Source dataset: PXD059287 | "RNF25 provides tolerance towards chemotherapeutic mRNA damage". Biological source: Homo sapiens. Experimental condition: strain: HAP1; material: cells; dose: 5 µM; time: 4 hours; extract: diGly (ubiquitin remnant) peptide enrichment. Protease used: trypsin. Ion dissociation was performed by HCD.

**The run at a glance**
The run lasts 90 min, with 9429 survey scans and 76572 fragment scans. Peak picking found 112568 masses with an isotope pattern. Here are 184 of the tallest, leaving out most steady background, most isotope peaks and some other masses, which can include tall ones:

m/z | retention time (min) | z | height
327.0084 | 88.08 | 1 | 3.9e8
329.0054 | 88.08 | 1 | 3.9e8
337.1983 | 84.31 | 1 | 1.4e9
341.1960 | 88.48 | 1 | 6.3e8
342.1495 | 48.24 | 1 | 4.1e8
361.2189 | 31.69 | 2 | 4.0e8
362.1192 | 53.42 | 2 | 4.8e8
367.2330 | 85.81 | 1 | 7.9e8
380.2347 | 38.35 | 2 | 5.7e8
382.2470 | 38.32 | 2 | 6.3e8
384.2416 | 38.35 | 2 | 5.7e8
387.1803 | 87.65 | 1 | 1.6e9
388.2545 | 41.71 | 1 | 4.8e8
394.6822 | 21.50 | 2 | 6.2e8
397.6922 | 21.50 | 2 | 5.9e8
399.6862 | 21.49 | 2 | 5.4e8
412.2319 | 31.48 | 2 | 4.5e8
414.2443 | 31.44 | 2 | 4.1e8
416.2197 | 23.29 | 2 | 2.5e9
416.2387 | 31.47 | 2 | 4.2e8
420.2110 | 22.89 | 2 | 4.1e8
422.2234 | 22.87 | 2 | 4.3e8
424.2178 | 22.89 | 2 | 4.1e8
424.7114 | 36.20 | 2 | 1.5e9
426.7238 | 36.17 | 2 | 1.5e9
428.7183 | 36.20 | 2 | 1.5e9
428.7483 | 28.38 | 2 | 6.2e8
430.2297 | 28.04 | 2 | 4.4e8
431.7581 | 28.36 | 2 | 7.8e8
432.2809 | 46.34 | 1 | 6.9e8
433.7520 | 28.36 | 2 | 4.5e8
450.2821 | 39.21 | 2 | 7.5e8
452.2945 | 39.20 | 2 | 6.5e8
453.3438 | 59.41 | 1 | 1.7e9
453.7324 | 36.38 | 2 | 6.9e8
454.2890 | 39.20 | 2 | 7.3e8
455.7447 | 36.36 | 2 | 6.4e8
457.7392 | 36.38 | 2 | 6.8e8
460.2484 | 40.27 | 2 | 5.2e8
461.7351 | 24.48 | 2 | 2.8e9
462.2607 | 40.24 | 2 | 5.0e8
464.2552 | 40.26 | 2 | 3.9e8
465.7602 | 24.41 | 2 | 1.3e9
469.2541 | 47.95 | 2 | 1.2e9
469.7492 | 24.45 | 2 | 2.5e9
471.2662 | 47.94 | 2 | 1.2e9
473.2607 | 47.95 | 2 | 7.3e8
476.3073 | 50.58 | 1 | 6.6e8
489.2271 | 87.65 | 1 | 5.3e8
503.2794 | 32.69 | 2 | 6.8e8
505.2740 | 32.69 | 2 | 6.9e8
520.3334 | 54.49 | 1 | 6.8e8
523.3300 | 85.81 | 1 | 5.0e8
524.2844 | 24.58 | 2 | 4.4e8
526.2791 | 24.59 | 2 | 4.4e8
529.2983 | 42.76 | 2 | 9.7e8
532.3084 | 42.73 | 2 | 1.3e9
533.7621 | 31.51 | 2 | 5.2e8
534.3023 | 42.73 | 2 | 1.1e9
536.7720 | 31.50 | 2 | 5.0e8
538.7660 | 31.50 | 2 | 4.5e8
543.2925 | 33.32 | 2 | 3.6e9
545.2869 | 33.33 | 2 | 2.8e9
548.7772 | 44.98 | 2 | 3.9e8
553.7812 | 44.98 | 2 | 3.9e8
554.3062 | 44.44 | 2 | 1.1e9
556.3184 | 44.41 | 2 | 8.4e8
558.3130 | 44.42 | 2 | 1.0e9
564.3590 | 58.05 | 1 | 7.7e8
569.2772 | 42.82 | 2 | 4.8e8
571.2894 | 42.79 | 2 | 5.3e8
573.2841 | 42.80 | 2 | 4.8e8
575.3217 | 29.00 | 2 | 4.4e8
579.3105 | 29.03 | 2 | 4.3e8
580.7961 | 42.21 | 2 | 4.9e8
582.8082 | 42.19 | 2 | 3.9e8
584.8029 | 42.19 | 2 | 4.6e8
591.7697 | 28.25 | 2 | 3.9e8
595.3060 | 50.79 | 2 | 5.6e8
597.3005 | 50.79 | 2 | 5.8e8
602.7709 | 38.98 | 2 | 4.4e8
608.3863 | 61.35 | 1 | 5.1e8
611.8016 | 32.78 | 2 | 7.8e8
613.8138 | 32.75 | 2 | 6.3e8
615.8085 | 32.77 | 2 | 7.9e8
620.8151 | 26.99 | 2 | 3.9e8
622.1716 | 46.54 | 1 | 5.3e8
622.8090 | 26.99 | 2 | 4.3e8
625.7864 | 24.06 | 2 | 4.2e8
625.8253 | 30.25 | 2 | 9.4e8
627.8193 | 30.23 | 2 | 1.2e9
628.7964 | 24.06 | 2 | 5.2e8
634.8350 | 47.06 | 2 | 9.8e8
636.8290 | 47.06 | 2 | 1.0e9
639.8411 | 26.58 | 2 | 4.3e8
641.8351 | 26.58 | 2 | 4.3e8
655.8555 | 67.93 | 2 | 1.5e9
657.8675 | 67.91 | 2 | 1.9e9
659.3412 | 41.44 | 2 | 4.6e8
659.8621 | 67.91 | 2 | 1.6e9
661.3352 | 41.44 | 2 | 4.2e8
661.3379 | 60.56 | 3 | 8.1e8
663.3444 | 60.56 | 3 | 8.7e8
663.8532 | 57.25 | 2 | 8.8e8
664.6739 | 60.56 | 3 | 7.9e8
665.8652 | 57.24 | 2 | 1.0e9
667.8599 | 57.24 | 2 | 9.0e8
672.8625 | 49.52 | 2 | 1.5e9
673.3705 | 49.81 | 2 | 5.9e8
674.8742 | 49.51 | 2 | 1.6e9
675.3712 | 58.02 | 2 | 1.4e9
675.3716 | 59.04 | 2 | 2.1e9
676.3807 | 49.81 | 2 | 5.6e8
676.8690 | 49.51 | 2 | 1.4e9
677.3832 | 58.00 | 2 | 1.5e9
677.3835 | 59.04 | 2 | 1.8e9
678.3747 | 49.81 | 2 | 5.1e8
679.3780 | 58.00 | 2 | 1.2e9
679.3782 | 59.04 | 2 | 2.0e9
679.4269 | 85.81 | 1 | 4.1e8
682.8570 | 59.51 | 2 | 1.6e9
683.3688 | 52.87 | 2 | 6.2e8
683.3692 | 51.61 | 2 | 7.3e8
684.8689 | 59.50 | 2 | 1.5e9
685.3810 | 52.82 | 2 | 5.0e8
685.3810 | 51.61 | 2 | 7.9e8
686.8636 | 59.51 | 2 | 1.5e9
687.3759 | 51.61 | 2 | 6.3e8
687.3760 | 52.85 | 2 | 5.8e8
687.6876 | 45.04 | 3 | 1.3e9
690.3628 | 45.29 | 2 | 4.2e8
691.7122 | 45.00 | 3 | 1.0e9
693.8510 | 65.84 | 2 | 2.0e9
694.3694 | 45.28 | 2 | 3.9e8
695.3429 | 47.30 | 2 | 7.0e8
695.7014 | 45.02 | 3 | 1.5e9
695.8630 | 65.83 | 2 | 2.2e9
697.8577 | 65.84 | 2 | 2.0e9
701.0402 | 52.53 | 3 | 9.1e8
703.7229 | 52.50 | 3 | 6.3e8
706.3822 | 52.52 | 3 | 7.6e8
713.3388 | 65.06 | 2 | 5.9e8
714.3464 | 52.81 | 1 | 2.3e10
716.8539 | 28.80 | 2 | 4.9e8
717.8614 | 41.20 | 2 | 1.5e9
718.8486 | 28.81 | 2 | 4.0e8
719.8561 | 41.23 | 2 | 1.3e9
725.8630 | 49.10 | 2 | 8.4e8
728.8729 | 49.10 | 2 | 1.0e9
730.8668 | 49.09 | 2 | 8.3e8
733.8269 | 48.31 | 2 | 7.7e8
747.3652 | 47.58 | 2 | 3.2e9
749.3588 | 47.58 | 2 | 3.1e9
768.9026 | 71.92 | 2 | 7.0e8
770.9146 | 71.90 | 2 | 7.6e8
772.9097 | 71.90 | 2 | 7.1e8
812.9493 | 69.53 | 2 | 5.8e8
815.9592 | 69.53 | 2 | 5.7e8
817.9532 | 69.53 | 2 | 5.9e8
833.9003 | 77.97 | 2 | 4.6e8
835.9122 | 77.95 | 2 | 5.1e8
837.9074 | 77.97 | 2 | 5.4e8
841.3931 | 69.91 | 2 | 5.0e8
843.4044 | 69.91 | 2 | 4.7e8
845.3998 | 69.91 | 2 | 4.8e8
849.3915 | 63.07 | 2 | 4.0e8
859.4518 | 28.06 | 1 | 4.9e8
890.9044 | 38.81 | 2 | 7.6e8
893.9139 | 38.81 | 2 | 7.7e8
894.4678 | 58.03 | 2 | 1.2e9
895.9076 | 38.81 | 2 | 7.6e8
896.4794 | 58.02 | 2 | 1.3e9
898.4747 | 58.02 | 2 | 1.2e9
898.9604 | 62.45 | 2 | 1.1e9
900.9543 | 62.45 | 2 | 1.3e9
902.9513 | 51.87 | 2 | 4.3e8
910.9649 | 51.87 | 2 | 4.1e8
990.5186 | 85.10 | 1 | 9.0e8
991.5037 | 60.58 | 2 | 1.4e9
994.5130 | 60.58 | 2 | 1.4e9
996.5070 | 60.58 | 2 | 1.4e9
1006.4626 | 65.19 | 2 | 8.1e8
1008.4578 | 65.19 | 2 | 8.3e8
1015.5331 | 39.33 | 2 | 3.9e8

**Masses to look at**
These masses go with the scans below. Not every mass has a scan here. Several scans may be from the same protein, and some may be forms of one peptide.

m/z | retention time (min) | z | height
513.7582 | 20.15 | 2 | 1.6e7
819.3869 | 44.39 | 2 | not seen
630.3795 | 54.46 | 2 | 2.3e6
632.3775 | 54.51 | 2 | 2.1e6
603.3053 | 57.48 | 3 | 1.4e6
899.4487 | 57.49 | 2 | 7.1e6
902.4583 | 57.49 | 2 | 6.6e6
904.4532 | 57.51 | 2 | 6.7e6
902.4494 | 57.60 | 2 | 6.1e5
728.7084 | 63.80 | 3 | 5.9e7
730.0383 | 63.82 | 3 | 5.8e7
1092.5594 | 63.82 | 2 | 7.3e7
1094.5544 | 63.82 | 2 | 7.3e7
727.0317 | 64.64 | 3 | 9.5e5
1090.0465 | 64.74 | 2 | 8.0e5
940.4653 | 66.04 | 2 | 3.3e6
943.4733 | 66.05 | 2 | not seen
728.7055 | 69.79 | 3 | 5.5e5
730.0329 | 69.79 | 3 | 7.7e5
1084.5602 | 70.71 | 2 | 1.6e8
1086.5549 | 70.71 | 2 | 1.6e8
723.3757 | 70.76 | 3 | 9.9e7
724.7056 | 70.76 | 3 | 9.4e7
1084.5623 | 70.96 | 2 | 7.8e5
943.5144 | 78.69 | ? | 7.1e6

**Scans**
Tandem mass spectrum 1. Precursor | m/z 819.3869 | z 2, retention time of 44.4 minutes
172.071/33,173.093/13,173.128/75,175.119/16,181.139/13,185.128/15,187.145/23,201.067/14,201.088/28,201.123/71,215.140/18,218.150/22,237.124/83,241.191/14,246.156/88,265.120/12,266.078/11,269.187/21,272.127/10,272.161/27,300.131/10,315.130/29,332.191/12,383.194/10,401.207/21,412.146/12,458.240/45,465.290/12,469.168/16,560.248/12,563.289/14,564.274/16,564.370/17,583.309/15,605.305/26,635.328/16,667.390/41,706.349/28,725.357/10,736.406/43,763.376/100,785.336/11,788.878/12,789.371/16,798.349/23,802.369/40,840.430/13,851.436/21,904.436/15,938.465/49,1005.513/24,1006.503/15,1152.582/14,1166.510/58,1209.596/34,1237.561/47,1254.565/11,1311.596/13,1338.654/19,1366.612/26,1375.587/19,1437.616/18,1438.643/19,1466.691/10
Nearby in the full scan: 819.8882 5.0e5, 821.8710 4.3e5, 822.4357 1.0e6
Putative peptide: SLAEAC[+125.0477]SDGDVNAVR[+6.0201]
Match confidence: highly likely
Alternative assignments: none close
Source protein: Ankyrin repeat and KH domain-containing protein 1 (ANKHD1, Q8IWZ3)
Labelled peaks: {"173.128": "a2+", "181.139": "y1+", "201.123": "b2+", "272.127": "int(AEA)", "272.161": "b3+", "383.194": "b4-H2O+", "401.207": "b4+", "465.290": "y4+", "736.406": "y7+", "851.436": "y8+", "938.465": "y9+", "1166.510": "y10+", "1237.561": "y11+", "1366.612": "y12+", "1437.616": "y13+"}

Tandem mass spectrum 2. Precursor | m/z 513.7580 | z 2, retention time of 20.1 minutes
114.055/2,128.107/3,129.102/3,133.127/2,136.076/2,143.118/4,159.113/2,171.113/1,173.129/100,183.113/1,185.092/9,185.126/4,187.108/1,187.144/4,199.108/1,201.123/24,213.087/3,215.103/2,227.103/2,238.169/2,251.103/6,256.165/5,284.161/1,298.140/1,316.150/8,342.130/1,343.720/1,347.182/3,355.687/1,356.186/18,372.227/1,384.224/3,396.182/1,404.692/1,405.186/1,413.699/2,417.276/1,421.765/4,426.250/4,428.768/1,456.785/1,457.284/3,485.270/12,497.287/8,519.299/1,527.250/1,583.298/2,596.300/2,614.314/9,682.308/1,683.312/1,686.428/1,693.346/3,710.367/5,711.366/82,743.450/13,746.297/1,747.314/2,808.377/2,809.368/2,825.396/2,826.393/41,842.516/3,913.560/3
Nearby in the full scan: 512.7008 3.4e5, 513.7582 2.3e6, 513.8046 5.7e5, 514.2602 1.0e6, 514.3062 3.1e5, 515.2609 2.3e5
Putative peptide: TVDPETQAR[Label:13C(6)15N(4)]
Match confidence: almost certain
Alternative assignments: none close
Source protein: Ankyrin repeat and KH domain-containing protein 1 (ANKHD1, Q8IWZ3) (or a close relative)
Labelled peaks: {"173.129": "a2+", "183.113": "b2-H2O+", "185.092": "int(DP-CO)", "185.126": "y1+", "187.108": "int(VD-CO)", "199.108": "int(PE-CO)", "201.123": "b2+", "213.087": "int(DP)", "215.103": "int(VD)", "227.103": "int(PE)", "256.165": "y2+", "298.140": "b3-H2O+", "316.150": "b3+", "342.130": "int(DPE)", "347.182": "y6-H2O++", "356.186": "y6++", "384.224": "y3+", "404.692": "y7-H2O++", "405.186": "y7-NH3++", "413.699": "y7++", "485.270": "y4+", "596.300": "y5-H2O+", "614.314": "y5+", "711.366": "y6+", "808.377": "y7-H2O+", "809.368": "y7-NH3+", "826.393": "y7+"}

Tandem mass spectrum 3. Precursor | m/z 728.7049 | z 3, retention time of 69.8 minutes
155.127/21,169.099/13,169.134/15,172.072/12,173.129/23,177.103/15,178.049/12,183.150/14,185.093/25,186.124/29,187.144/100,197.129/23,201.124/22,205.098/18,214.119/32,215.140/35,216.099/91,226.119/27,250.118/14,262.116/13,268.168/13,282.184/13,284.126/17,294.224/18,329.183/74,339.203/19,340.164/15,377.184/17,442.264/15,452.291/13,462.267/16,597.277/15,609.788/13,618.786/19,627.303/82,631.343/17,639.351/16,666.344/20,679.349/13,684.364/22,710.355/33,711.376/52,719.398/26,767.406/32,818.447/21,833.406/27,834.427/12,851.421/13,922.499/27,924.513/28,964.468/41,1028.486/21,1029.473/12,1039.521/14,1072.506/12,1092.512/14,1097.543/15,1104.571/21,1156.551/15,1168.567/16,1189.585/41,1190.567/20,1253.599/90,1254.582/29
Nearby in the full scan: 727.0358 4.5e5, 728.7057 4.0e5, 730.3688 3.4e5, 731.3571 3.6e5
Putative peptide: TNLIVNYLPQNM[Oxidation]TQDELR[Label:13C(6)]
Match confidence: almost certain
Alternative assignments: none close
Source protein: ELAV-like protein 1 (ELAVL1, Q15717)
Labelled peaks: {"216.099": "b2+", "294.224": "y2+", "329.183": "b3+", "339.203": "int(LPQ)", "340.164": "int(PQN)", "377.184": "int(VNY)", "442.264": "b4+", "618.786": "y10-NH3++", "627.303": "y10++", "666.344": "y5+", "767.406": "y6+", "818.447": "b7+", "1028.486": "y8+", "1156.551": "y9+", "1253.599": "y10+"}

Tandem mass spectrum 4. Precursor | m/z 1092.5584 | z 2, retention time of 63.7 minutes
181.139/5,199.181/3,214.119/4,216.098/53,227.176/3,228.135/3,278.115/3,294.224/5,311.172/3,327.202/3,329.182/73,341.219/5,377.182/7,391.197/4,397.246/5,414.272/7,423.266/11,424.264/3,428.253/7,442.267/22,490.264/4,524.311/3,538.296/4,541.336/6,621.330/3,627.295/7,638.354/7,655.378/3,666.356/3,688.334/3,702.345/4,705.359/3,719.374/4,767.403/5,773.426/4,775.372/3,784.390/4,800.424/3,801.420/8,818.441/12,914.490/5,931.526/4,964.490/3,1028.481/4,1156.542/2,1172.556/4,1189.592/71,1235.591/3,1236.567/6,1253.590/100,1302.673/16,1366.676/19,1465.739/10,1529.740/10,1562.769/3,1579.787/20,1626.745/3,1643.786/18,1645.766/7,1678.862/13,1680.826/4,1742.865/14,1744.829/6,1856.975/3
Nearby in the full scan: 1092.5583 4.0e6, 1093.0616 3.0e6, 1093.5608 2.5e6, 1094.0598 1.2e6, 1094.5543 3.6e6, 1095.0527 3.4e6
The same neutral mass as scan 3, in a different charge state, but 6 min earlier. Recurring here: that scan's b7+, y2+, y5+, y6+, y8+, y9+, y10+ and y10++.
Putative peptide: TNLIVNYLPQNM[Oxidation]TQDELR[Label:13C(6)]
Match confidence: almost certain
Alternative assignments: none close
Source protein: ELAV-like protein 1 (ELAVL1, Q15717)
Labelled peaks: {"181.139": "y1+", "199.181": "int(LI-CO)", "214.119": "int(VN)", "216.098": "b2+", "227.176": "int(LI)", "228.135": "int(NL)", "278.115": "int(NY)", "294.224": "y2+", "311.172": "b3-H2O+", "327.202": "int(IVN)", "329.182": "b3+", "341.219": "int(NLI)", "377.182": "int(VNY)", "391.197": "int(NYL)", "414.272": "a4+", "423.266": "y3+", "442.267": "b4+", "490.264": "int(IVNY)", "524.311": "b5-NH3+", "538.296": "y4+", "541.336": "b5+", "627.295": "y10++", "638.354": "b6-NH3+", "655.378": "b6+", "666.356": "y5+", "767.403": "y6+", "800.424": "b7-H2O+", "801.420": "b7-NH3+", "818.441": "b7+", "931.526": "b8+", "1028.481": "y8+", "1156.542": "y9+", "1189.592": "y10-CH4SO+", "1235.591": "y10-H2O+", "1236.567": "y10-NH3+", "1253.590": "y10+", "1302.673": "y11-CH4SO+", "1366.676": "y11+", "1465.739": "y12-CH4SO+", "1529.740": "y12+", "1579.787": "y13-CH4SO+", "1626.745": "y13-NH3+", "1643.786": "y13+", "1678.862": "y14-CH4SO+", "1742.865": "y14+", "1744.829": "b15-NH3+"}

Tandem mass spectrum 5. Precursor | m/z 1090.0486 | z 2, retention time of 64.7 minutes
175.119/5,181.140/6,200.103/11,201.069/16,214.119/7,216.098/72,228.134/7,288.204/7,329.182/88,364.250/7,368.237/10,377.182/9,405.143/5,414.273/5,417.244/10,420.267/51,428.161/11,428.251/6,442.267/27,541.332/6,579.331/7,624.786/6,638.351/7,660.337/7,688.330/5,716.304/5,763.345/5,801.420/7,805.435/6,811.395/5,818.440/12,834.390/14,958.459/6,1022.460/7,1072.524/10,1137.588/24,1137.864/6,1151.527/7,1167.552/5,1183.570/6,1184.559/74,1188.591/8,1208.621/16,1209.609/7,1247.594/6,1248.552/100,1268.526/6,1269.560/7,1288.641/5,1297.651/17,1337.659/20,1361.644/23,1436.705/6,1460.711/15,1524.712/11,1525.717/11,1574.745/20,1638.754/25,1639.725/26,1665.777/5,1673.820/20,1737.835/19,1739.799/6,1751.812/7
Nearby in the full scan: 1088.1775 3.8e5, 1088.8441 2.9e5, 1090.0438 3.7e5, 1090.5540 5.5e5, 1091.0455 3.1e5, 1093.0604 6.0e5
Against scan 3, this peptide measures about 5.01 Da lighter. Shared peaks include that scan's b2+, b3+, b4+ and b7+. Shifted by that mass, divided by the ion's charge: scan 3's y10++ to 624.786.
Putative peptide: TNLIVNYLPQ[Deamidated]NM[Oxidation]TQDELR
Match confidence: highly likely
Alternative assignments: none close
Source protein: ELAV-like protein 1 (ELAVL1, Q15717)
Labelled peaks: {"175.119": "y1+", "214.119": "int(VN)", "216.098": "b2+", "228.134": "int(NL)", "288.204": "y2+", "329.182": "b3+", "377.182": "int(VNY)", "414.273": "a4+", "417.244": "y3+", "442.267": "b4+", "541.332": "b5+", "624.786": "y10++", "638.351": "b6-NH3+", "660.337": "y5+", "801.420": "b7-NH3+", "818.440": "b7+", "958.459": "y8-CH4SO+", "1022.460": "y8+", "1184.559": "y10-CH4SO+", "1248.552": "y10+", "1361.644": "y11+", "1460.711": "y12-CH4SO+", "1524.712": "y12+", "1525.717": "y12+ isotope", "1574.745": "y13-CH4SO+", "1638.754": "y13+", "1673.820": "y14-CH4SO+", "1737.835": "y14+"}

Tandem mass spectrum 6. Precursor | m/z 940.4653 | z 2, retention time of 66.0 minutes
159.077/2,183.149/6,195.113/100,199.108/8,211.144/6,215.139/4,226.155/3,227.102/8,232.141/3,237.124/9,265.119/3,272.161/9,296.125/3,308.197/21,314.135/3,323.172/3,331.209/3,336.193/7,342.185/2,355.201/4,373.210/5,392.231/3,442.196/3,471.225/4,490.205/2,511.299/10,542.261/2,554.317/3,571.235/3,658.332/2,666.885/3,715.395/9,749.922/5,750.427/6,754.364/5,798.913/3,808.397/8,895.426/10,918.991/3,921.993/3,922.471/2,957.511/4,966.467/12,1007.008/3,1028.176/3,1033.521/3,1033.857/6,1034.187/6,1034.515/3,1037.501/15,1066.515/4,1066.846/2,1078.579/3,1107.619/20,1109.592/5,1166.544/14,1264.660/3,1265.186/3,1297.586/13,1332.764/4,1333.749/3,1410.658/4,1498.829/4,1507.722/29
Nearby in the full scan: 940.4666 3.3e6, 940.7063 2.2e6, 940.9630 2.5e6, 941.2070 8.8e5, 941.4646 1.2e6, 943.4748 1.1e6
Putative peptide: TGLTPLMEAASGGYAEVGR
Match confidence: almost certain
Alternative assignments: none close
Source protein: Ankyrin repeat and KH domain-containing protein 1 (ANKHD1, Q8IWZ3) (or a close relative)
Labelled peaks: {"159.077": "b2+", "232.141": "y2+", "272.161": "b3+", "331.209": "y3+", "342.185": "int(PLM)", "355.201": "b4-H2O+", "373.210": "b4+", "471.225": "int(PLME)", "542.261": "int(PLMEA)", "754.364": "y15++", "808.397": "y8+", "895.426": "y9+", "966.467": "y10+", "1037.501": "y11+", "1166.544": "y12+", "1297.586": "y13+", "1410.658": "y14+", "1507.722": "y15+"}

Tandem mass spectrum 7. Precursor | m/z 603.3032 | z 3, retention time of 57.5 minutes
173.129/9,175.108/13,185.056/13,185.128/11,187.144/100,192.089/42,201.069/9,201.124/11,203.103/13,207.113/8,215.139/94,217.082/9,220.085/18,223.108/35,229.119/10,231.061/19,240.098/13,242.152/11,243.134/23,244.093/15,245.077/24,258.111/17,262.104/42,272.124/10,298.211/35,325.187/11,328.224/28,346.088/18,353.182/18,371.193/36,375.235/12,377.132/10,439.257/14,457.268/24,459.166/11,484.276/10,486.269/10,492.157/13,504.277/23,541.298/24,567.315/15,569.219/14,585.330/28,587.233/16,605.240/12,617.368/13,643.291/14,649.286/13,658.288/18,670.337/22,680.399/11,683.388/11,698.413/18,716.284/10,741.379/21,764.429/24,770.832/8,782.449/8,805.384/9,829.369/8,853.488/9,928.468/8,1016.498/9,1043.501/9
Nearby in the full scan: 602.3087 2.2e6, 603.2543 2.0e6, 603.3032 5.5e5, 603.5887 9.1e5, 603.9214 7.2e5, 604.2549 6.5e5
Putative peptide: TTSEIFLSSTAEGADLR[Label:13C(6)15N(4)]
Match confidence: almost certain
Alternative assignments: none close
Source protein: Ankyrin repeat and KH domain-containing protein 1 (ANKHD1, Q8IWZ3)
Labelled peaks: {"175.108": "a2+", "185.128": "y1+", "203.103": "b2+", "272.124": "b3-H2O+", "298.211": "y2+", "371.193": "y7++", "484.276": "y4+", "541.298": "y5+", "670.337": "y6+", "741.379": "y7+", "1016.498": "y10+"}

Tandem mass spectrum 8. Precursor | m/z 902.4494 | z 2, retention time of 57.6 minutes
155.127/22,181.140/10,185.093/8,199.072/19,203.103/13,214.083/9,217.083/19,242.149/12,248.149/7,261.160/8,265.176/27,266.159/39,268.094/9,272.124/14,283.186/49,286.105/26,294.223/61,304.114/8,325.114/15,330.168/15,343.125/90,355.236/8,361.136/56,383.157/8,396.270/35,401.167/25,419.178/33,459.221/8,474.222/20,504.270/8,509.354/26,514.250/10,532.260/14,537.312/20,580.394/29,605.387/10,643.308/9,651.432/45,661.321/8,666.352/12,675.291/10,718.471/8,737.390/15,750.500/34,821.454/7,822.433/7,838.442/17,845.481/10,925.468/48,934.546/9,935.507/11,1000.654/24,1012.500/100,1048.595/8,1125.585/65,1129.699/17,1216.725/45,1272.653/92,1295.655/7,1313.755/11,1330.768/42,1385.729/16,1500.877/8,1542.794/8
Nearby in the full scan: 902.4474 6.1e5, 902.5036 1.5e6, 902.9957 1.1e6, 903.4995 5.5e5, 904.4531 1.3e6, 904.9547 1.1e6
Compared with scan 7, the neutral mass is about 4.00 Da lighter. Recurring here: scan 7's b2+. Moved by the same mass: scan 7's y7+ to 737.390, y10+ to 1012.500.
Putative peptide: TTSEIFLSSTAEGADLR[Label:13C(6)]
Match confidence: highly likely
Alternative assignments: none close
Source protein: Ankyrin repeat and KH domain-containing protein 1 (ANKHD1, Q8IWZ3)
Labelled peaks: {"181.140": "y1+", "185.093": "b2-H2O+", "203.103": "b2+", "272.124": "b3-H2O+", "294.223": "y2+", "330.168": "int(SEI)", "401.167": "b4-H2O+", "419.178": "b4+", "504.270": "a5+", "514.250": "b5-H2O+", "532.260": "b5+", "537.312": "y5+", "661.321": "b6-H2O+", "666.352": "y6+", "737.390": "y7+", "838.442": "y8+", "925.468": "y9+", "1012.500": "y10+", "1125.585": "y11+", "1272.653": "y12+", "1385.729": "y13+"}

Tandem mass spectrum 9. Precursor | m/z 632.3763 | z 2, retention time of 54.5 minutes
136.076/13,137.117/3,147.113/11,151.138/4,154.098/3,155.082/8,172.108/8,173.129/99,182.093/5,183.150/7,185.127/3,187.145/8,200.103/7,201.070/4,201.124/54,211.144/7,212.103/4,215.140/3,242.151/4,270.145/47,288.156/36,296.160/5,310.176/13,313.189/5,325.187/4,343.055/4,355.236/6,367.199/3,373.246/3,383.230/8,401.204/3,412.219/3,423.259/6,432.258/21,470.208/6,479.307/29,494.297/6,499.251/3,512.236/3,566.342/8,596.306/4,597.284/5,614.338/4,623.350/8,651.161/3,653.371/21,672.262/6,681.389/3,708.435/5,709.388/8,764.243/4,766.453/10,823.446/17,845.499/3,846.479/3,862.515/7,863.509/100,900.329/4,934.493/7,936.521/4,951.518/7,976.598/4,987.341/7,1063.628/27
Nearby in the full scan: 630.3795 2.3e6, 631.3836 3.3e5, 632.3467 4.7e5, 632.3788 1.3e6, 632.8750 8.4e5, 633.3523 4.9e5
Putative peptide: TVSLPLSSPNIK[Label:13C(6)15N(2)]
Match confidence: almost certain
Alternative assignments: none close
Source protein: Ankyrin repeat and KH domain-containing protein 1 (ANKHD1, Q8IWZ3)
Labelled peaks: {"137.117": "y1-H2O+", "173.129": "a2+", "183.150": "int(LP-CO)", "201.124": "b2+", "211.144": "int(LP)", "212.103": "int(PN)", "270.145": "b3-H2O+", "288.156": "b3+", "325.187": "int(PNI)", "383.230": "b4-H2O+", "412.219": "int(SPNI)", "432.258": "y8++", "479.307": "y4+", "566.342": "y5+", "596.306": "int(PLSSPN)", "653.371": "y6+", "766.453": "y7+", "845.499": "y8-H2O+", "846.479": "y8-NH3+", "863.509": "y8+", "976.598": "y9+", "1063.628": "y10+"}

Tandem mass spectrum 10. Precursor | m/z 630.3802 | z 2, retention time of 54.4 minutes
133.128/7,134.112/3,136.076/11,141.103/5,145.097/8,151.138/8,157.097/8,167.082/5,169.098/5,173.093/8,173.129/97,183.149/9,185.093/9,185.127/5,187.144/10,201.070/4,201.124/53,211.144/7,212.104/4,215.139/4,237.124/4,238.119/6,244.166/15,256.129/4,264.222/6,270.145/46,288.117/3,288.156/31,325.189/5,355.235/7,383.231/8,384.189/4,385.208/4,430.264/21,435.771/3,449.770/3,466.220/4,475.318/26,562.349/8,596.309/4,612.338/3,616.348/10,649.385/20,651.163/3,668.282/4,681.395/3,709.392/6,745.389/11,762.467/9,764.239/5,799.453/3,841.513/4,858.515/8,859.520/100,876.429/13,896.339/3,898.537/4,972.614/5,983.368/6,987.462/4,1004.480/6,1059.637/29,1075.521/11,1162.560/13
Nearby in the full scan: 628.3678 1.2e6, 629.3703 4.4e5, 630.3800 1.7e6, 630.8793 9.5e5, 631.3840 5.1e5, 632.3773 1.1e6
Against scan 9, the neutral mass is about 3.99 Da lighter. The peaks in common include scan 9's b2+ and b3+. Shifted by that mass: scan 9's y4+ to 475.318, y5+ to 562.349, y6+ to 649.385, y7+ to 762.467, y8+ to 859.520.
Putative peptide: TVSLPLSSPNIK[Label:2H(4)]
Match confidence: almost certain
Alternative assignments: none close
Source protein: Ankyrin repeat and KH domain-containing protein 1 (ANKHD1, Q8IWZ3)
Labelled peaks: {"133.128": "y1-H2O+", "134.112": "y1-NH3+", "151.138": "y1+", "157.097": "int(SP-CO)", "167.082": "int(SP-H2O)", "173.129": "a2+", "183.149": "int(LP-CO)", "185.093": "int(SP)", "201.124": "b2+", "211.144": "int(LP)", "212.104": "int(PN)", "264.222": "y2+", "270.145": "b3-H2O+", "288.156": "b3+", "325.189": "int(PNI)", "383.231": "b4-H2O+", "385.208": "int(PLSS)", "430.264": "y8++", "475.318": "y4+", "562.349": "y5+", "596.309": "int(PLSSPN)", "649.385": "y6+", "762.467": "y7+", "841.513": "y8-H2O+", "859.520": "y8+", "1059.637": "y10+"}

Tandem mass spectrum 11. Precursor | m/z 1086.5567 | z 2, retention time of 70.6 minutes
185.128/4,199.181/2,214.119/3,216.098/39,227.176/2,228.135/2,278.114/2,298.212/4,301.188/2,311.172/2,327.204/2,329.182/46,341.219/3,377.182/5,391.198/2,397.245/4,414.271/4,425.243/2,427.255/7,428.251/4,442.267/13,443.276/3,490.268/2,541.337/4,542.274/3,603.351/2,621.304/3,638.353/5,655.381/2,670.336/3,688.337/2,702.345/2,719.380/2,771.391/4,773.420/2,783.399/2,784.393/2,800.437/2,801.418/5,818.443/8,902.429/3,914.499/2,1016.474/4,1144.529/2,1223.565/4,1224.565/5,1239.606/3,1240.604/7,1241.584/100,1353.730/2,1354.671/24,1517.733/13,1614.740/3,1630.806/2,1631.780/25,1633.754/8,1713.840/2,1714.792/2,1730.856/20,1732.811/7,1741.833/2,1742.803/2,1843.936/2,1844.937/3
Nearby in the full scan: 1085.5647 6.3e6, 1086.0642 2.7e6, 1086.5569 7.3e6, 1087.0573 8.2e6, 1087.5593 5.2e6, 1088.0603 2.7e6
Against scan 5, this peptide measures about 6.98 Da lighter. Recurring here: that scan's b2+, b3+, b4+, b5+ and b7+. Shifted by that mass: that scan's y10+ to 1241.584, y11+ to 1354.671, y12+ to 1517.733, y13+ to 1631.780, y14+ to 1730.856.
Putative peptide: TNLIVNYLPQNMTQDELR[Label:13C(6)15N(4)]
Match confidence: almost certain
Alternative assignments: none close
Source protein: ELAV-like protein 1 (ELAVL1, Q15717)
Labelled peaks: {"185.128": "y1+", "199.181": "int(LI-CO)", "214.119": "int(VN)", "216.098": "b2+", "227.176": "int(LI)", "228.135": "int(NL)", "278.114": "int(NY)", "298.212": "y2+", "301.188": "a3+", "311.172": "b3-H2O+", "327.204": "int(IVN)", "329.182": "b3+", "341.219": "int(NLI)", "377.182": "int(VNY)", "391.198": "int(NYL)", "414.271": "a4+", "425.243": "b4-NH3+", "427.255": "y3+", "442.267": "b4+", "490.268": "int(IVNY)", "541.337": "b5+", "638.353": "b6-NH3+", "655.381": "b6+", "670.336": "y5+", "771.391": "y6+", "800.437": "b7-H2O+", "801.418": "b7-NH3+", "818.443": "b7+", "902.429": "y7+", "914.499": "b8-NH3+", "1016.474": "y8+", "1144.529": "y9+", "1223.565": "y10-H2O+", "1224.565": "y10-NH3+", "1241.584": "y10+", "1354.671": "y11+", "1517.733": "y12+", "1614.740": "y13-NH3+", "1631.780": "y13+", "1730.856": "y14+", "1843.936": "y15+", "1844.937": "y15+ isotope"}

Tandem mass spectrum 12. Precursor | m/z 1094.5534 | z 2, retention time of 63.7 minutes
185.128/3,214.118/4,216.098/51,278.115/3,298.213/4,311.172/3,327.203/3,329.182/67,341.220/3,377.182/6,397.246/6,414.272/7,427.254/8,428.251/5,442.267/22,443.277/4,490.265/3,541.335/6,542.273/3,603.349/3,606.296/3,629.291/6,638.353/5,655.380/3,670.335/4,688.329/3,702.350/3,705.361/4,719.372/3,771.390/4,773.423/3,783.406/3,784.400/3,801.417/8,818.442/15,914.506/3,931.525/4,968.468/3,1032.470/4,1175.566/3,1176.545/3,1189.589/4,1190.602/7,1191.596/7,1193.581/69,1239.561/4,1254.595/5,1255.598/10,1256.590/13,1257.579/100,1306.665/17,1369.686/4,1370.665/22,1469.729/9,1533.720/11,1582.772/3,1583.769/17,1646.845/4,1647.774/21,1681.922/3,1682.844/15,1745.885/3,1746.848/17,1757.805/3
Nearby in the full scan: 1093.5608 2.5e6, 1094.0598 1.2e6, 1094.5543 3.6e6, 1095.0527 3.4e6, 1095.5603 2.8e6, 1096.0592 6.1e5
Against scan 11, this peptide measures about 15.99 Da heavier. The peaks in common include scan 11's b5+, b6+, b7+, y1+, y2+, y3+, y5+ and y6+. Shifted by that mass: scan 11's y8+ to 1032.470, y10+ to 1257.579, y11+ to 1370.665, y12+ to 1533.720, y13+ to 1647.774.
Putative peptide: TNLIVNYLPQNM[Oxidation]TQDELR[Label:13C(6)15N(4)]
Match confidence: almost certain
Alternative assignments: none close
Source protein: ELAV-like protein 1 (ELAVL1, Q15717)
Labelled peaks: {"185.128": "y1+", "214.118": "int(VN)", "216.098": "b2+", "278.115": "int(NY)", "298.213": "y2+", "311.172": "b3-H2O+", "327.203": "int(IVN)", "329.182": "b3+", "341.220": "int(NLI)", "377.182": "int(VNY)", "414.272": "a4+", "427.254": "y3+", "442.267": "b4+", "490.265": "int(IVNY)", "541.335": "b5+", "629.291": "y10++", "638.353": "b6-NH3+", "655.380": "b6+", "670.335": "y5+", "771.390": "y6+", "801.417": "b7-NH3+", "818.442": "b7+", "914.506": "b8-NH3+", "931.525": "b8+", "968.468": "y8-CH4SO+", "1032.470": "y8+", "1193.581": "y10-CH4SO+", "1239.561": "y10-H2O+", "1257.579": "y10+", "1306.665": "y11-CH4SO+", "1370.665": "y11+", "1469.729": "y12-CH4SO+", "1533.720": "y12+", "1583.769": "y13-CH4SO+", "1646.845": "b14+", "1647.774": "y13+", "1682.844": "y14-CH4SO+", "1746.848": "y14+"}

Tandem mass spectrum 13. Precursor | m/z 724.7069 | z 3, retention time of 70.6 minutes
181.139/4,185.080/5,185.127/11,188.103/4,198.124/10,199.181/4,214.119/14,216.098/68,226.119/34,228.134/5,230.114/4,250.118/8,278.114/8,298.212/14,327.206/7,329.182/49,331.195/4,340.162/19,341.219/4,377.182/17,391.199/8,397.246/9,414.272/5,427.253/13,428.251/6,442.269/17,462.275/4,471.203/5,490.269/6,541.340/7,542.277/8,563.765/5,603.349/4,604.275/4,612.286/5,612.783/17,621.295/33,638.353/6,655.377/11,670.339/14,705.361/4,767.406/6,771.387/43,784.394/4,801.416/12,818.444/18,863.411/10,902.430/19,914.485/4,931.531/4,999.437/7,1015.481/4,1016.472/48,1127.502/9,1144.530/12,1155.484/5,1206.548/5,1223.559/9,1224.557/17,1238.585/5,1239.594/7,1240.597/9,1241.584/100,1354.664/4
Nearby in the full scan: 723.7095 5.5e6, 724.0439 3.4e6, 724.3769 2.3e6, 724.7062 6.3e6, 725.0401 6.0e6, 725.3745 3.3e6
The same neutral mass as scan 11, in a different charge state and at about the same time. Shared peaks include that scan's y3+, y5+, y6+, y7+, y8+, y9+, y10+ and y11+.
Putative peptide: TNLIVNYLPQNMTQDELR[Label:13C(6)15N(4)]
Match confidence: almost certain
Alternative assignments: none close
Source protein: ELAV-like protein 1 (ELAVL1, Q15717)
Labelled peaks: {"185.127": "y1+", "188.103": "a2+", "198.124": "int(PQ-CO)", "214.119": "int(VN)", "216.098": "b2+", "226.119": "int(PQ)", "228.134": "int(NL)", "230.114": "int(TQ)", "250.118": "int(NY-CO)", "278.114": "int(NY)", "298.212": "y2+", "327.206": "int(IVN)", "329.182": "b3+", "340.162": "int(PQN)", "341.219": "int(NLI)", "377.182": "int(VNY)", "391.199": "int(NYL)", "414.272": "a4+", "427.253": "y3+", "442.269": "b4+", "471.203": "int(PQNM)", "490.269": "int(IVNY)", "541.340": "b5+", "542.277": "y4+", "563.765": "y9-H2O++", "612.286": "y10-H2O++", "612.783": "y10-NH3++", "621.295": "y10++", "638.353": "b6-NH3+", "655.377": "b6+", "670.339": "y5+", "771.387": "y6+", "801.416": "b7-NH3+", "818.444": "b7+", "902.430": "y7+", "931.531": "b8+", "999.437": "y8-NH3+", "1016.472": "y8+", "1127.502": "y9-NH3+", "1144.530": "y9+", "1224.557": "y10-NH3+", "1241.584": "y10+", "1354.664": "y11+"}

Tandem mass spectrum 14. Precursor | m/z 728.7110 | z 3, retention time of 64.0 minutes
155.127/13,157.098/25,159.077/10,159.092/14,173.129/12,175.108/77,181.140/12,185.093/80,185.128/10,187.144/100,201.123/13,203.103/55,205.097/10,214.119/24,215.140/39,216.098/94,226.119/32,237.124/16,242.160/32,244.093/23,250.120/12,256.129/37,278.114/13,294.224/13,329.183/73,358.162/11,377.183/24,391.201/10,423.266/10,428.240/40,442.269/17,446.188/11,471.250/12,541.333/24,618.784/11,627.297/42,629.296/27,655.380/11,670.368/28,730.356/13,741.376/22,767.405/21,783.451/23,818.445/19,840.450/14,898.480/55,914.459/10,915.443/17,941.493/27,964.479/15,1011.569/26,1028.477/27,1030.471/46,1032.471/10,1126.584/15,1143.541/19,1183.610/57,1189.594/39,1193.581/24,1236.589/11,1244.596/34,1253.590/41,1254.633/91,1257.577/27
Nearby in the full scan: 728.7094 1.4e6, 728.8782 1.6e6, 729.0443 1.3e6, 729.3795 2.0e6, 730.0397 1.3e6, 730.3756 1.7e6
The same neutral mass as scan 4, in a different charge state and at about the same time. Recurring here: that scan's b7+, y1+, y2+, y3+, y6+, y8+, y10+ and y10++.
Putative peptide: TNLIVNYLPQNM[Oxidation]TQDELR[Label:13C(6)]
Match confidence: almost certain
Alternative assignments: none close
Source protein: ELAV-like protein 1 (ELAVL1, Q15717)
Labelled peaks: {"181.140": "y1+", "216.098": "b2+", "294.224": "y2+", "329.183": "b3+", "358.162": "int(DEL)", "377.183": "int(VNY)", "391.201": "int(NYL)", "423.266": "y3+", "442.269": "b4+", "541.333": "b5+", "618.784": "y10-NH3++", "627.297": "y10++", "655.380": "b6+", "767.405": "y6+", "818.445": "b7+", "964.479": "y8-CH4SO+", "1028.477": "y8+", "1189.594": "y10-CH4SO+", "1253.590": "y10+"}

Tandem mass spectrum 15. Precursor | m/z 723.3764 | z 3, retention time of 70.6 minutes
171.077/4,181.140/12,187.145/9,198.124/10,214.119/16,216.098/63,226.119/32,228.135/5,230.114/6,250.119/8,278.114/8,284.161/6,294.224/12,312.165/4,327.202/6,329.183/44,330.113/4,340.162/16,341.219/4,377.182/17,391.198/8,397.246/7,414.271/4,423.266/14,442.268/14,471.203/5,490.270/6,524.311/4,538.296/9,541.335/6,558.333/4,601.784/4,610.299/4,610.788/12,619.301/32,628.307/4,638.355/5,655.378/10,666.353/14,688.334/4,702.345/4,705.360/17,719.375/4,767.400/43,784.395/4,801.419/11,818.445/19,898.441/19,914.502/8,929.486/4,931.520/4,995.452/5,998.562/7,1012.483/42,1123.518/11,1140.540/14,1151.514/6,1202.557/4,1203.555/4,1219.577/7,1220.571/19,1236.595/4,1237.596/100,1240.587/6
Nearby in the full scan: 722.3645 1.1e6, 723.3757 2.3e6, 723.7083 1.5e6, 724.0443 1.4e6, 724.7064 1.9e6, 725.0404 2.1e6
Against scan 3, this peptide measures about 15.99 Da lighter. Recurring here: scan 3's b2+, b3+, b4+, b7+, y2+, y5+ and y6+. Shifted by that mass, divided by the ion's charge: that scan's y8+ to 1012.483, y9+ to 1140.540, y10+ to 1237.596, y10++ to 619.301.
Putative peptide: TNLIVNYLPQNMTQDELR[Label:13C(6)]
Match confidence: almost certain
Alternative assignments: none close
Source protein: ELAV-like protein 1 (ELAVL1, Q15717)
Labelled peaks: {"181.140": "y1+", "198.124": "int(PQ-CO)", "214.119": "int(VN)", "216.098": "b2+", "226.119": "int(PQ)", "228.135": "int(NL)", "230.114": "int(TQ)", "250.119": "int(NY-CO)", "278.114": "int(NY)", "294.224": "y2+", "327.202": "int(IVN)", "329.183": "b3+", "340.162": "int(PQN)", "341.219": "int(NLI)", "377.182": "int(VNY)", "391.198": "int(NYL)", "414.271": "a4+", "423.266": "y3+", "442.268": "b4+", "471.203": "int(PQNM)", "490.270": "int(IVNY)", "524.311": "b5-NH3+", "538.296": "y4+", "541.335": "b5+", "610.299": "y10-H2O++", "610.788": "y10-NH3++", "619.301": "y10++", "638.355": "b6-NH3+", "655.378": "b6+", "666.353": "y5+", "767.400": "y6+", "801.419": "b7-NH3+", "818.445": "b7+", "898.441": "y7+", "914.502": "b8-NH3+", "931.520": "b8+", "995.452": "y8-NH3+", "1012.483": "y8+", "1123.518": "y9-NH3+", "1140.540": "y9+", "1219.577": "y10-H2O+", "1220.571": "y10-NH3+", "1237.596": "y10+"}

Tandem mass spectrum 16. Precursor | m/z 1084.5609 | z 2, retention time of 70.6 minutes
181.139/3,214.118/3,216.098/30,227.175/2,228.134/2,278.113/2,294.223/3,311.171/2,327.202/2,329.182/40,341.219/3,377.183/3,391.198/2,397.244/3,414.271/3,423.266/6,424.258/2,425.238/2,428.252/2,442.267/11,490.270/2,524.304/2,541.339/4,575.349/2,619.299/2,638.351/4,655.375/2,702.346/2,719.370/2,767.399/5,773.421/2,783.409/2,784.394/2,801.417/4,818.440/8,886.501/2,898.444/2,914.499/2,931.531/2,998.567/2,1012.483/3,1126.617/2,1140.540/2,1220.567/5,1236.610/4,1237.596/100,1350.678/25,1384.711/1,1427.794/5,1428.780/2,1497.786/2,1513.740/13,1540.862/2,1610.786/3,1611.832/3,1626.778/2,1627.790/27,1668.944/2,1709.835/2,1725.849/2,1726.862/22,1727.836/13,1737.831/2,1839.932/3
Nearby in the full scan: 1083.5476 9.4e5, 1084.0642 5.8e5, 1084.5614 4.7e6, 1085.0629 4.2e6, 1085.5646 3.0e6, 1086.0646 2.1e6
The same neutral mass as scan 15, at another charge and at about the same time. Recurring here: that scan's y2+, y3+, y6+, y7+, y8+, y9+, y10+ and y10++.
Putative peptide: TNLIVNYLPQNMTQDELR[Label:13C(6)]
Match confidence: almost certain
Alternative assignments: none close
Source protein: ELAV-like protein 1 (ELAVL1, Q15717)
Labelled peaks: {"181.139": "y1+", "214.118": "int(VN)", "216.098": "b2+", "227.175": "int(LI)", "228.134": "int(NL)", "278.113": "int(NY)", "294.223": "y2+", "311.171": "b3-H2O+", "327.202": "int(IVN)", "329.182": "b3+", "341.219": "int(NLI)", "377.183": "int(VNY)", "391.198": "int(NYL)", "414.271": "a4+", "423.266": "y3+", "424.258": "b4-H2O+", "425.238": "b4-NH3+", "442.267": "b4+", "490.270": "int(IVNY)", "524.304": "b5-NH3+", "541.339": "b5+", "619.299": "y10++", "638.351": "b6-NH3+", "655.375": "b6+", "767.399": "y6+", "801.417": "b7-NH3+", "818.440": "b7+", "898.444": "y7+", "914.499": "b8-NH3+", "931.531": "b8+", "1012.483": "y8+", "1140.540": "y9+", "1220.567": "y10-NH3+", "1237.596": "y10+", "1350.678": "y11+", "1513.740": "y12+", "1627.790": "y13+", "1709.835": "y14-NH3+", "1726.862": "y14+", "1727.836": "b15-H2O+", "1839.932": "y15+"}

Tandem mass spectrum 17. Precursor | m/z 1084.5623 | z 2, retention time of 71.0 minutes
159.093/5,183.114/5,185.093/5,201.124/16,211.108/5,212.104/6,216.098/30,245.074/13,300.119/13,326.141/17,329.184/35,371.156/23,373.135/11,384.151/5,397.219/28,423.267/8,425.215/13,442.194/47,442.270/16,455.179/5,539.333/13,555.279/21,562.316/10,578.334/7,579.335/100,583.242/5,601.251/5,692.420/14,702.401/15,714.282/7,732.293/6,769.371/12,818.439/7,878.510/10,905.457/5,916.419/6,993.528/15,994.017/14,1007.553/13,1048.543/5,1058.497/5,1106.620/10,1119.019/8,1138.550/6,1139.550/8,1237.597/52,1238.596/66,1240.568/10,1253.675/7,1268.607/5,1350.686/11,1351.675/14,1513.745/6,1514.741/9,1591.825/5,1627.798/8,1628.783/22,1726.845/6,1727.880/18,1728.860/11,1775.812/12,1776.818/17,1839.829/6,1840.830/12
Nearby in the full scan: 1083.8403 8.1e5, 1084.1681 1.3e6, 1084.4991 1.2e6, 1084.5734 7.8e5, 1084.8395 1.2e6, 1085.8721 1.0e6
Same neutral mass as scan 15, in a different charge state and at about the same time. The peaks in common include that scan's b2+, b3+, b4+, b7+, y3+ and y10+.
Putative peptide: TNLIVNYLPQNMTQDELR[Label:13C(6)]
Match confidence: highly likely
Alternative assignments: none close
Source protein: ELAV-like protein 1 (ELAVL1, Q15717)
Labelled peaks: {"216.098": "b2+", "329.184": "b3+", "373.135": "int(QDE)", "423.267": "y3+", "442.270": "b4+", "818.439": "b7+", "1237.597": "y10+", "1238.596": "y10+ isotope", "1253.675": "b11-NH3+", "1350.686": "y11+", "1513.745": "y12+", "1514.741": "y12+ isotope", "1627.798": "y13+", "1726.845": "y14+", "1728.860": "b15-NH3+"}

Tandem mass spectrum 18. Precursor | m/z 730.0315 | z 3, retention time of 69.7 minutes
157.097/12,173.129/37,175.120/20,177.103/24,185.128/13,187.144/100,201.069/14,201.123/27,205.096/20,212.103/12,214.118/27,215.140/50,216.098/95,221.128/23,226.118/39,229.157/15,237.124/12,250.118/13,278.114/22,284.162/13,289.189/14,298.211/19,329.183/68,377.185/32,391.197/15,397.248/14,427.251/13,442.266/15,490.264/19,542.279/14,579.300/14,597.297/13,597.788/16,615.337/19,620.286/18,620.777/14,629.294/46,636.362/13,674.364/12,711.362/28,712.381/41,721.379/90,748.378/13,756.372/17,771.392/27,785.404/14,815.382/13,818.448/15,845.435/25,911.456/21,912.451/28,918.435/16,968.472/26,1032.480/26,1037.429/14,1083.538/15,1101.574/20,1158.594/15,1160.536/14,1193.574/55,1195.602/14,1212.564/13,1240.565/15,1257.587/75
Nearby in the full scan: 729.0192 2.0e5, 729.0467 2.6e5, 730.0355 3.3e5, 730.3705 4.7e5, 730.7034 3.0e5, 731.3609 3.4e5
Same neutral mass as scan 12, in a different charge state, but 6 min later. Recurring here: scan 12's b7+, y1+, y2+, y3+, y6+, y8+, y10+ and y10++.
Putative peptide: TNLIVNYLPQNM[Oxidation]TQDELR[Label:13C(6)15N(4)]
Match confidence: highly likely
Alternative assignments: none close
Source protein: ELAV-like protein 1 (ELAVL1, Q15717)
Labelled peaks: {"185.128": "y1+", "216.098": "b2+", "298.211": "y2+", "329.183": "b3+", "377.185": "y6-H2O++", "391.197": "int(NYL)", "427.251": "y3+", "442.266": "b4+", "490.264": "int(IVNY)", "542.279": "y4+", "597.297": "y10-CH4SO++", "620.286": "y10-H2O++", "620.777": "y10-NH3++", "629.294": "y10++", "771.392": "y6+", "815.382": "y13-H2O++", "818.448": "b7+", "918.435": "y7+", "968.472": "y8-CH4SO+", "1032.480": "y8+", "1160.536": "y9+", "1240.565": "y10-NH3+", "1257.587": "y10+"}

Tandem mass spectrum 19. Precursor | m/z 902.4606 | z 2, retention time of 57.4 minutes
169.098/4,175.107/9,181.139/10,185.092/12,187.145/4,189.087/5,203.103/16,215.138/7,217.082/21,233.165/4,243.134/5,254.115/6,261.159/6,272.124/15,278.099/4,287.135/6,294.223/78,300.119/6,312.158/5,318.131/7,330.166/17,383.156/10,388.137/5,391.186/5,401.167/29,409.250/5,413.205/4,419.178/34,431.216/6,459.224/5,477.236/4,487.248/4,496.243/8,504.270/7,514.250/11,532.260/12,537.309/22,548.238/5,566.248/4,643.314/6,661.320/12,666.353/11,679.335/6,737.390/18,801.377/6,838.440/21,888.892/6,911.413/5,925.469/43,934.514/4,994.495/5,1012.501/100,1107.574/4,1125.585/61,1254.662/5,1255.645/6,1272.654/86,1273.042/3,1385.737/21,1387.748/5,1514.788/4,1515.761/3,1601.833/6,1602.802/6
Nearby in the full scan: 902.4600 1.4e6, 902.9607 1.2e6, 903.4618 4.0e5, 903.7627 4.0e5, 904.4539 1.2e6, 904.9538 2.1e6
Same precursor as scan 8 and at about the same time. Recurring here: that scan's y6+, y7+, y8+, y9+, y10+, y11+, y12+ and y13+.
Putative peptide: TTSEIFLSSTAEGADLR[Label:13C(6)]
Match confidence: almost certain
Alternative assignments: none close
Source protein: Ankyrin repeat and KH domain-containing protein 1 (ANKHD1, Q8IWZ3)
Labelled peaks: {"175.107": "a2+", "181.139": "y1+", "185.092": "b2-H2O+", "189.087": "int(TS)", "203.103": "b2+", "215.138": "int(EI-CO)", "217.082": "int(SE)", "233.165": "int(IF-CO)", "243.134": "int(EI)", "261.159": "int(IF)", "272.124": "b3-H2O+", "294.223": "y2+", "300.119": "int(TSE-H2O)", "312.158": "int(SEI-H2O)", "318.131": "int(TSE)", "330.166": "int(SEI)", "391.186": "a4+", "401.167": "b4-H2O+", "409.250": "y3+", "419.178": "b4+", "431.216": "int(TSEI)", "477.236": "int(SEIF)", "504.270": "a5+", "514.250": "b5-H2O+", "532.260": "b5+", "537.309": "y5+", "661.320": "b6-H2O+", "666.353": "y6+", "679.335": "b6+", "737.390": "y7+", "838.440": "y8+", "925.469": "y9+", "994.495": "y10-H2O+", "1012.501": "y10+", "1107.574": "y11-H2O+", "1125.585": "y11+", "1272.654": "y12+", "1385.737": "y13+", "1514.788": "y14+"}

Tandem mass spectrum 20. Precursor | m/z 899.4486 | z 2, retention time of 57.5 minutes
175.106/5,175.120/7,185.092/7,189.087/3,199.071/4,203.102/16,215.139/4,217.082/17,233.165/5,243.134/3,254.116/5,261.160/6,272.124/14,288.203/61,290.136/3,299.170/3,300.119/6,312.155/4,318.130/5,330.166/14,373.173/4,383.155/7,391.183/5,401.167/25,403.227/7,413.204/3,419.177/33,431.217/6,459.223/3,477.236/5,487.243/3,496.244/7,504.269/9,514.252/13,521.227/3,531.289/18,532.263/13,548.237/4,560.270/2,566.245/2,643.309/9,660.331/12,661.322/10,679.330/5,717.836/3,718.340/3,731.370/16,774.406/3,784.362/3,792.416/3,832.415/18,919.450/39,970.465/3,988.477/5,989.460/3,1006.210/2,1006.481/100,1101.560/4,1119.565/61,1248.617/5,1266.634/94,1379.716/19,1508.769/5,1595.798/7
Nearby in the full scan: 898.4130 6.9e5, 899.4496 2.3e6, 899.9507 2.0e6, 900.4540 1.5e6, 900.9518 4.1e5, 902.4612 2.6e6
Against scan 8, this peptide measures about 6.00 Da lighter. Recurring here: that scan's b2+, b4+ and b5+. Moved by the same mass: that scan's y9+ to 919.450, y10+ to 1006.481, y11+ to 1119.565, y12+ to 1266.634, y13+ to 1379.716.
Putative peptide: TTSEIFLSSTAEGADLR
Match confidence: almost certain
Alternative assignments: none close
Source protein: Ankyrin repeat and KH domain-containing protein 1 (ANKHD1, Q8IWZ3)
Labelled peaks: {"175.106": "a2+", "175.120": "y1+", "185.092": "b2-H2O+", "189.087": "int(TS)", "199.071": "int(SE-H2O)", "203.102": "b2+", "215.139": "int(EI-CO)", "217.082": "int(SE)", "233.165": "int(IF-CO)", "243.134": "int(EI)", "261.160": "int(IF)", "272.124": "b3-H2O+", "288.203": "y2+", "290.136": "b3+", "300.119": "int(TSE-H2O)", "312.155": "int(SEI-H2O)", "318.130": "int(TSE)", "330.166": "int(SEI)", "391.183": "a4+", "401.167": "b4-H2O+", "403.227": "y3+", "419.177": "b4+", "431.217": "int(TSEI)", "477.236": "int(SEIF)", "504.269": "a5+", "514.252": "b5-H2O+", "531.289": "y5+", "532.263": "b5+", "643.309": "y6-NH3+", "660.331": "y6+", "661.322": "b6-H2O+", "679.330": "b6+", "731.370": "y7+", "774.406": "b7-H2O+", "792.416": "b7+", "832.415": "y8+", "919.450": "y9+", "988.477": "y10-H2O+", "989.460": "y10-NH3+", "1006.481": "y10+", "1101.560": "y11-H2O+", "1119.565": "y11+", "1248.617": "y12-H2O+", "1266.634": "y12+", "1379.716": "y13+", "1508.769": "y14+", "1595.798": "y15+"}

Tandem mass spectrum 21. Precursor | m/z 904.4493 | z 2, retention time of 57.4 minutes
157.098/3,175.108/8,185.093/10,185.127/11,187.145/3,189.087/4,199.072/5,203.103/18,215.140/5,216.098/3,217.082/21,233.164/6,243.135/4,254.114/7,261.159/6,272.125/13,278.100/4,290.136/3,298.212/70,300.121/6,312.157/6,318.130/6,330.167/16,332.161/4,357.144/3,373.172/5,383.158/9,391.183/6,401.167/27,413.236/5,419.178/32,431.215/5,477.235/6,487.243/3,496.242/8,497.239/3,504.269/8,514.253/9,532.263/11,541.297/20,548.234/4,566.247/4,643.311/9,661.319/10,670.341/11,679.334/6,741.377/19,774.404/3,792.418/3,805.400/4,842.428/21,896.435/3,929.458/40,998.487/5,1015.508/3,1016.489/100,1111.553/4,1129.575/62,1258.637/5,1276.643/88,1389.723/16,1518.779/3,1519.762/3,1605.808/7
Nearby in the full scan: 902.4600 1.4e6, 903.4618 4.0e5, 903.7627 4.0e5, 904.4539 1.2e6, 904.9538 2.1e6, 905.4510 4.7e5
Same neutral mass as scan 7, at another charge and at about the same time. Shared peaks include scan 7's b2+, y1+, y2+, y5+, y6+, y7+ and y10+.
Putative peptide: TTSEIFLSSTAEGADLR[Label:13C(6)15N(4)]
Match confidence: almost certain
Alternative assignments: none close
Source protein: Ankyrin repeat and KH domain-containing protein 1 (ANKHD1, Q8IWZ3)
Labelled peaks: {"175.108": "a2+", "185.093": "b2-H2O+", "185.127": "y1+", "189.087": "int(TS)", "199.072": "int(SE-H2O)", "203.103": "b2+", "215.140": "int(EI-CO)", "217.082": "int(SE)", "233.164": "int(IF-CO)", "243.135": "int(EI)", "261.159": "int(IF)", "272.125": "b3-H2O+", "290.136": "b3+", "298.212": "y2+", "300.121": "int(TSE-H2O)", "312.157": "int(SEI-H2O)", "318.130": "int(TSE)", "330.167": "int(SEI)", "391.183": "a4+", "401.167": "b4-H2O+", "413.236": "y3+", "419.178": "b4+", "431.215": "int(TSEI)", "477.235": "int(SEIF)", "504.269": "a5+", "514.253": "b5-H2O+", "532.263": "b5+", "541.297": "y5+", "661.319": "b6-H2O+", "670.341": "y6+", "679.334": "b6+", "741.377": "y7+", "774.404": "b7-H2O+", "792.418": "b7+", "842.428": "y8+", "929.458": "y9+", "998.487": "y10-H2O+", "1016.489": "y10+", "1111.553": "y11-H2O+", "1129.575": "y11+", "1258.637": "y12-H2O+", "1276.643": "y12+", "1389.723": "y13+", "1518.779": "y14+", "1605.808": "y15+"}

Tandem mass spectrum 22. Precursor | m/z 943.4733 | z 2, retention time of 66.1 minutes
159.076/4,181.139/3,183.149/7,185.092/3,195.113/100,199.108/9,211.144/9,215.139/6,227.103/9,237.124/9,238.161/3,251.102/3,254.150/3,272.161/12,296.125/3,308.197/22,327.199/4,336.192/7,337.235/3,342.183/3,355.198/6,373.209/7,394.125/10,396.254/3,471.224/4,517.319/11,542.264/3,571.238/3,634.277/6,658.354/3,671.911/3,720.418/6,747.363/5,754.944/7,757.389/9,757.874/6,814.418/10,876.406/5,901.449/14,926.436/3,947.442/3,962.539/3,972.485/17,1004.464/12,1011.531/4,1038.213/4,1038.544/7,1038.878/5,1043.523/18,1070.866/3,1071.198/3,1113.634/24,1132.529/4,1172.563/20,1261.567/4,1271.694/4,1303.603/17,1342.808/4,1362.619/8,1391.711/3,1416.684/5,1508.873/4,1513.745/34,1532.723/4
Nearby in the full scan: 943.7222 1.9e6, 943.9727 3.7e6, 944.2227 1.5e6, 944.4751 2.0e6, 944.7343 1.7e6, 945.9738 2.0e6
Against scan 6, this peptide measures about 6.02 Da heavier. The peaks in common include that scan's b2+, b3+ and b4+. Shifted by that mass: that scan's y2+ to 238.161, y8+ to 814.418, y9+ to 901.449, y10+ to 972.485, y11+ to 1043.523.
Putative peptide: TGLTPLMEAASGGYAEVGR[Label:13C(6)]
Match confidence: almost certain
Alternative assignments: none close
Source protein: Ankyrin repeat and KH domain-containing protein 1 (ANKHD1, Q8IWZ3) (or a close relative)
Labelled peaks: {"159.076": "b2+", "181.139": "y1+", "238.161": "y2+", "254.150": "b3-H2O+", "272.161": "b3+", "342.183": "int(PLM)", "355.198": "b4-H2O+", "373.209": "b4+", "471.224": "int(PLME)", "542.264": "int(PLMEA)", "757.389": "y7+", "814.418": "y8+", "901.449": "y9+", "972.485": "y10+", "1043.523": "y11+", "1172.563": "y12+", "1303.603": "y13+", "1416.684": "y14+", "1513.745": "y15+"}

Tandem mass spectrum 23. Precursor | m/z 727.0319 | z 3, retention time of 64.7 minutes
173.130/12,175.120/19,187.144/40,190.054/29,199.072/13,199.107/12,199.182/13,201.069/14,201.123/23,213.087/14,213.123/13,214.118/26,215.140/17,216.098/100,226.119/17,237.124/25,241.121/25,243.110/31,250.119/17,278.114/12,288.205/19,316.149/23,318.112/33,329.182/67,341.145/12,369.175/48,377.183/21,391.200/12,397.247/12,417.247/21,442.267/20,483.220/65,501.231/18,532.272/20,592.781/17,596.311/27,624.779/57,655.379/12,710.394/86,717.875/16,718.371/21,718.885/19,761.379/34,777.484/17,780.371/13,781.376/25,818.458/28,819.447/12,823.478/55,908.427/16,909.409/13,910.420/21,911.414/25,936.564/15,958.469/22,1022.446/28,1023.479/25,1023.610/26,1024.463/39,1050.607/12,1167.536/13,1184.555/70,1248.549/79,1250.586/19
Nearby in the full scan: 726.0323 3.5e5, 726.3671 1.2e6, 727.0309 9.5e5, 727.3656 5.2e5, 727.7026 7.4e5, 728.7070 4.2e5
Same neutral mass as scan 5, at another charge and at about the same time. Shared peaks include that scan's b3+, b4+, y1+, y2+, y3+, y8+, y10+ and y10++.
Putative peptide: TNLIVNYLPQ[Deamidated]NM[Oxidation]TQDELR
Match confidence: more likely than not
Alternative assignments: TNLIVNYLPQN[Deamidated]M[Oxidation]TQDELR, less likely
Same sequence; the site is what is uncertain.
Source protein: ELAV-like protein 1 (ELAVL1, Q15717)
Labelled peaks under the best match: {"175.120": "y1+", "199.072": "b2-NH3+", "216.098": "b2+", "288.205": "y2+", "329.182": "b3+", "341.145": "int(PQ[Deamidated]N)", "377.183": "int(VNY)", "391.200": "int(NYL)", "417.247": "y3+", "442.267": "b4+", "532.272": "y4+", "592.781": "y10-CH4SO++", "624.779": "y10++", "655.379": "b6+", "761.379": "y6+", "908.427": "y7+", "1022.446": "y8+", "1184.555": "y10-CH4SO+", "1248.549": "y10+"}

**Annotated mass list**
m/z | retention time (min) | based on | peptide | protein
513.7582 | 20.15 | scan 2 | TVDPETQAR[Label:13C(6)15N(4)] | ANKHD1 (or a close relative)
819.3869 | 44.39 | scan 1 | SLAEAC[+125.0477]SDGDVNAVR[+6.0201] | ANKHD1
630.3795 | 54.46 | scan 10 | TVSLPLSSPNIK[Label:2H(4)] | ANKHD1
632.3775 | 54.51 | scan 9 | TVSLPLSSPNIK[Label:13C(6)15N(2)] | ANKHD1
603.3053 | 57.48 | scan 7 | TTSEIFLSSTAEGADLR[Label:13C(6)15N(4)] | ANKHD1
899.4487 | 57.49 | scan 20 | TTSEIFLSSTAEGADLR | ANKHD1
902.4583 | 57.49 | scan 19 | TTSEIFLSSTAEGADLR[Label:13C(6)] | ANKHD1
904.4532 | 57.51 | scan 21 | TTSEIFLSSTAEGADLR[Label:13C(6)15N(4)] | ANKHD1
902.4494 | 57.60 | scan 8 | TTSEIFLSSTAEGADLR[Label:13C(6)] | ANKHD1
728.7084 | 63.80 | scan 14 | TNLIVNYLPQNM[Oxidation]TQDELR[Label:13C(6)] | ELAVL1
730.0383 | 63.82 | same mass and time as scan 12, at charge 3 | TNLIVNYLPQNM[Oxidation]TQDELR[Label:13C(6)15N(4)] | ELAVL1
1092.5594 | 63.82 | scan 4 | TNLIVNYLPQNM[Oxidation]TQDELR[Label:13C(6)] | ELAVL1
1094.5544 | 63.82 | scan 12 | TNLIVNYLPQNM[Oxidation]TQDELR[Label:13C(6)15N(4)] | ELAVL1
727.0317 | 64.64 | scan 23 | TNLIVNYLPQ[Deamidated]NM[Oxidation]TQDELR (site uncertain) | ELAVL1
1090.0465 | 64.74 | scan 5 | TNLIVNYLPQ[Deamidated]NM[Oxidation]TQDELR | ELAVL1
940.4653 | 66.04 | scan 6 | TGLTPLMEAASGGYAEVGR | ANKHD1 (or a close relative)
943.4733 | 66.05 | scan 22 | TGLTPLMEAASGGYAEVGR[Label:13C(6)] | ANKHD1 (or a close relative)
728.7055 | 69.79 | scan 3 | TNLIVNYLPQNM[Oxidation]TQDELR[Label:13C(6)] | ELAVL1
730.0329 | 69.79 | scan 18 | TNLIVNYLPQNM[Oxidation]TQDELR[Label:13C(6)15N(4)] | ELAVL1
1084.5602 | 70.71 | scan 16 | TNLIVNYLPQNMTQDELR[Label:13C(6)] | ELAVL1
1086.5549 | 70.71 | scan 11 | TNLIVNYLPQNMTQDELR[Label:13C(6)15N(4)] | ELAVL1
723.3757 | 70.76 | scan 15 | TNLIVNYLPQNMTQDELR[Label:13C(6)] | ELAVL1
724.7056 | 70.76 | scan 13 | TNLIVNYLPQNMTQDELR[Label:13C(6)15N(4)] | ELAVL1
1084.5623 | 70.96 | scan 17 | TNLIVNYLPQNMTQDELR[Label:13C(6)] | ELAVL1
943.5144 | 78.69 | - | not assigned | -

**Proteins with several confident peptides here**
- Scans 1, 2, 6, 7, 8, 9, 10, 19, 20, 21 and 22: 5 peptides of Ankyrin repeat and KH domain-containing protein 1 (ANKHD1, Q8IWZ3). These scans cover residues 120-145, 208-222, 1256-1274 and 1663-1674 of its 2542 residues. 2 of the peptides could also come from a close relative.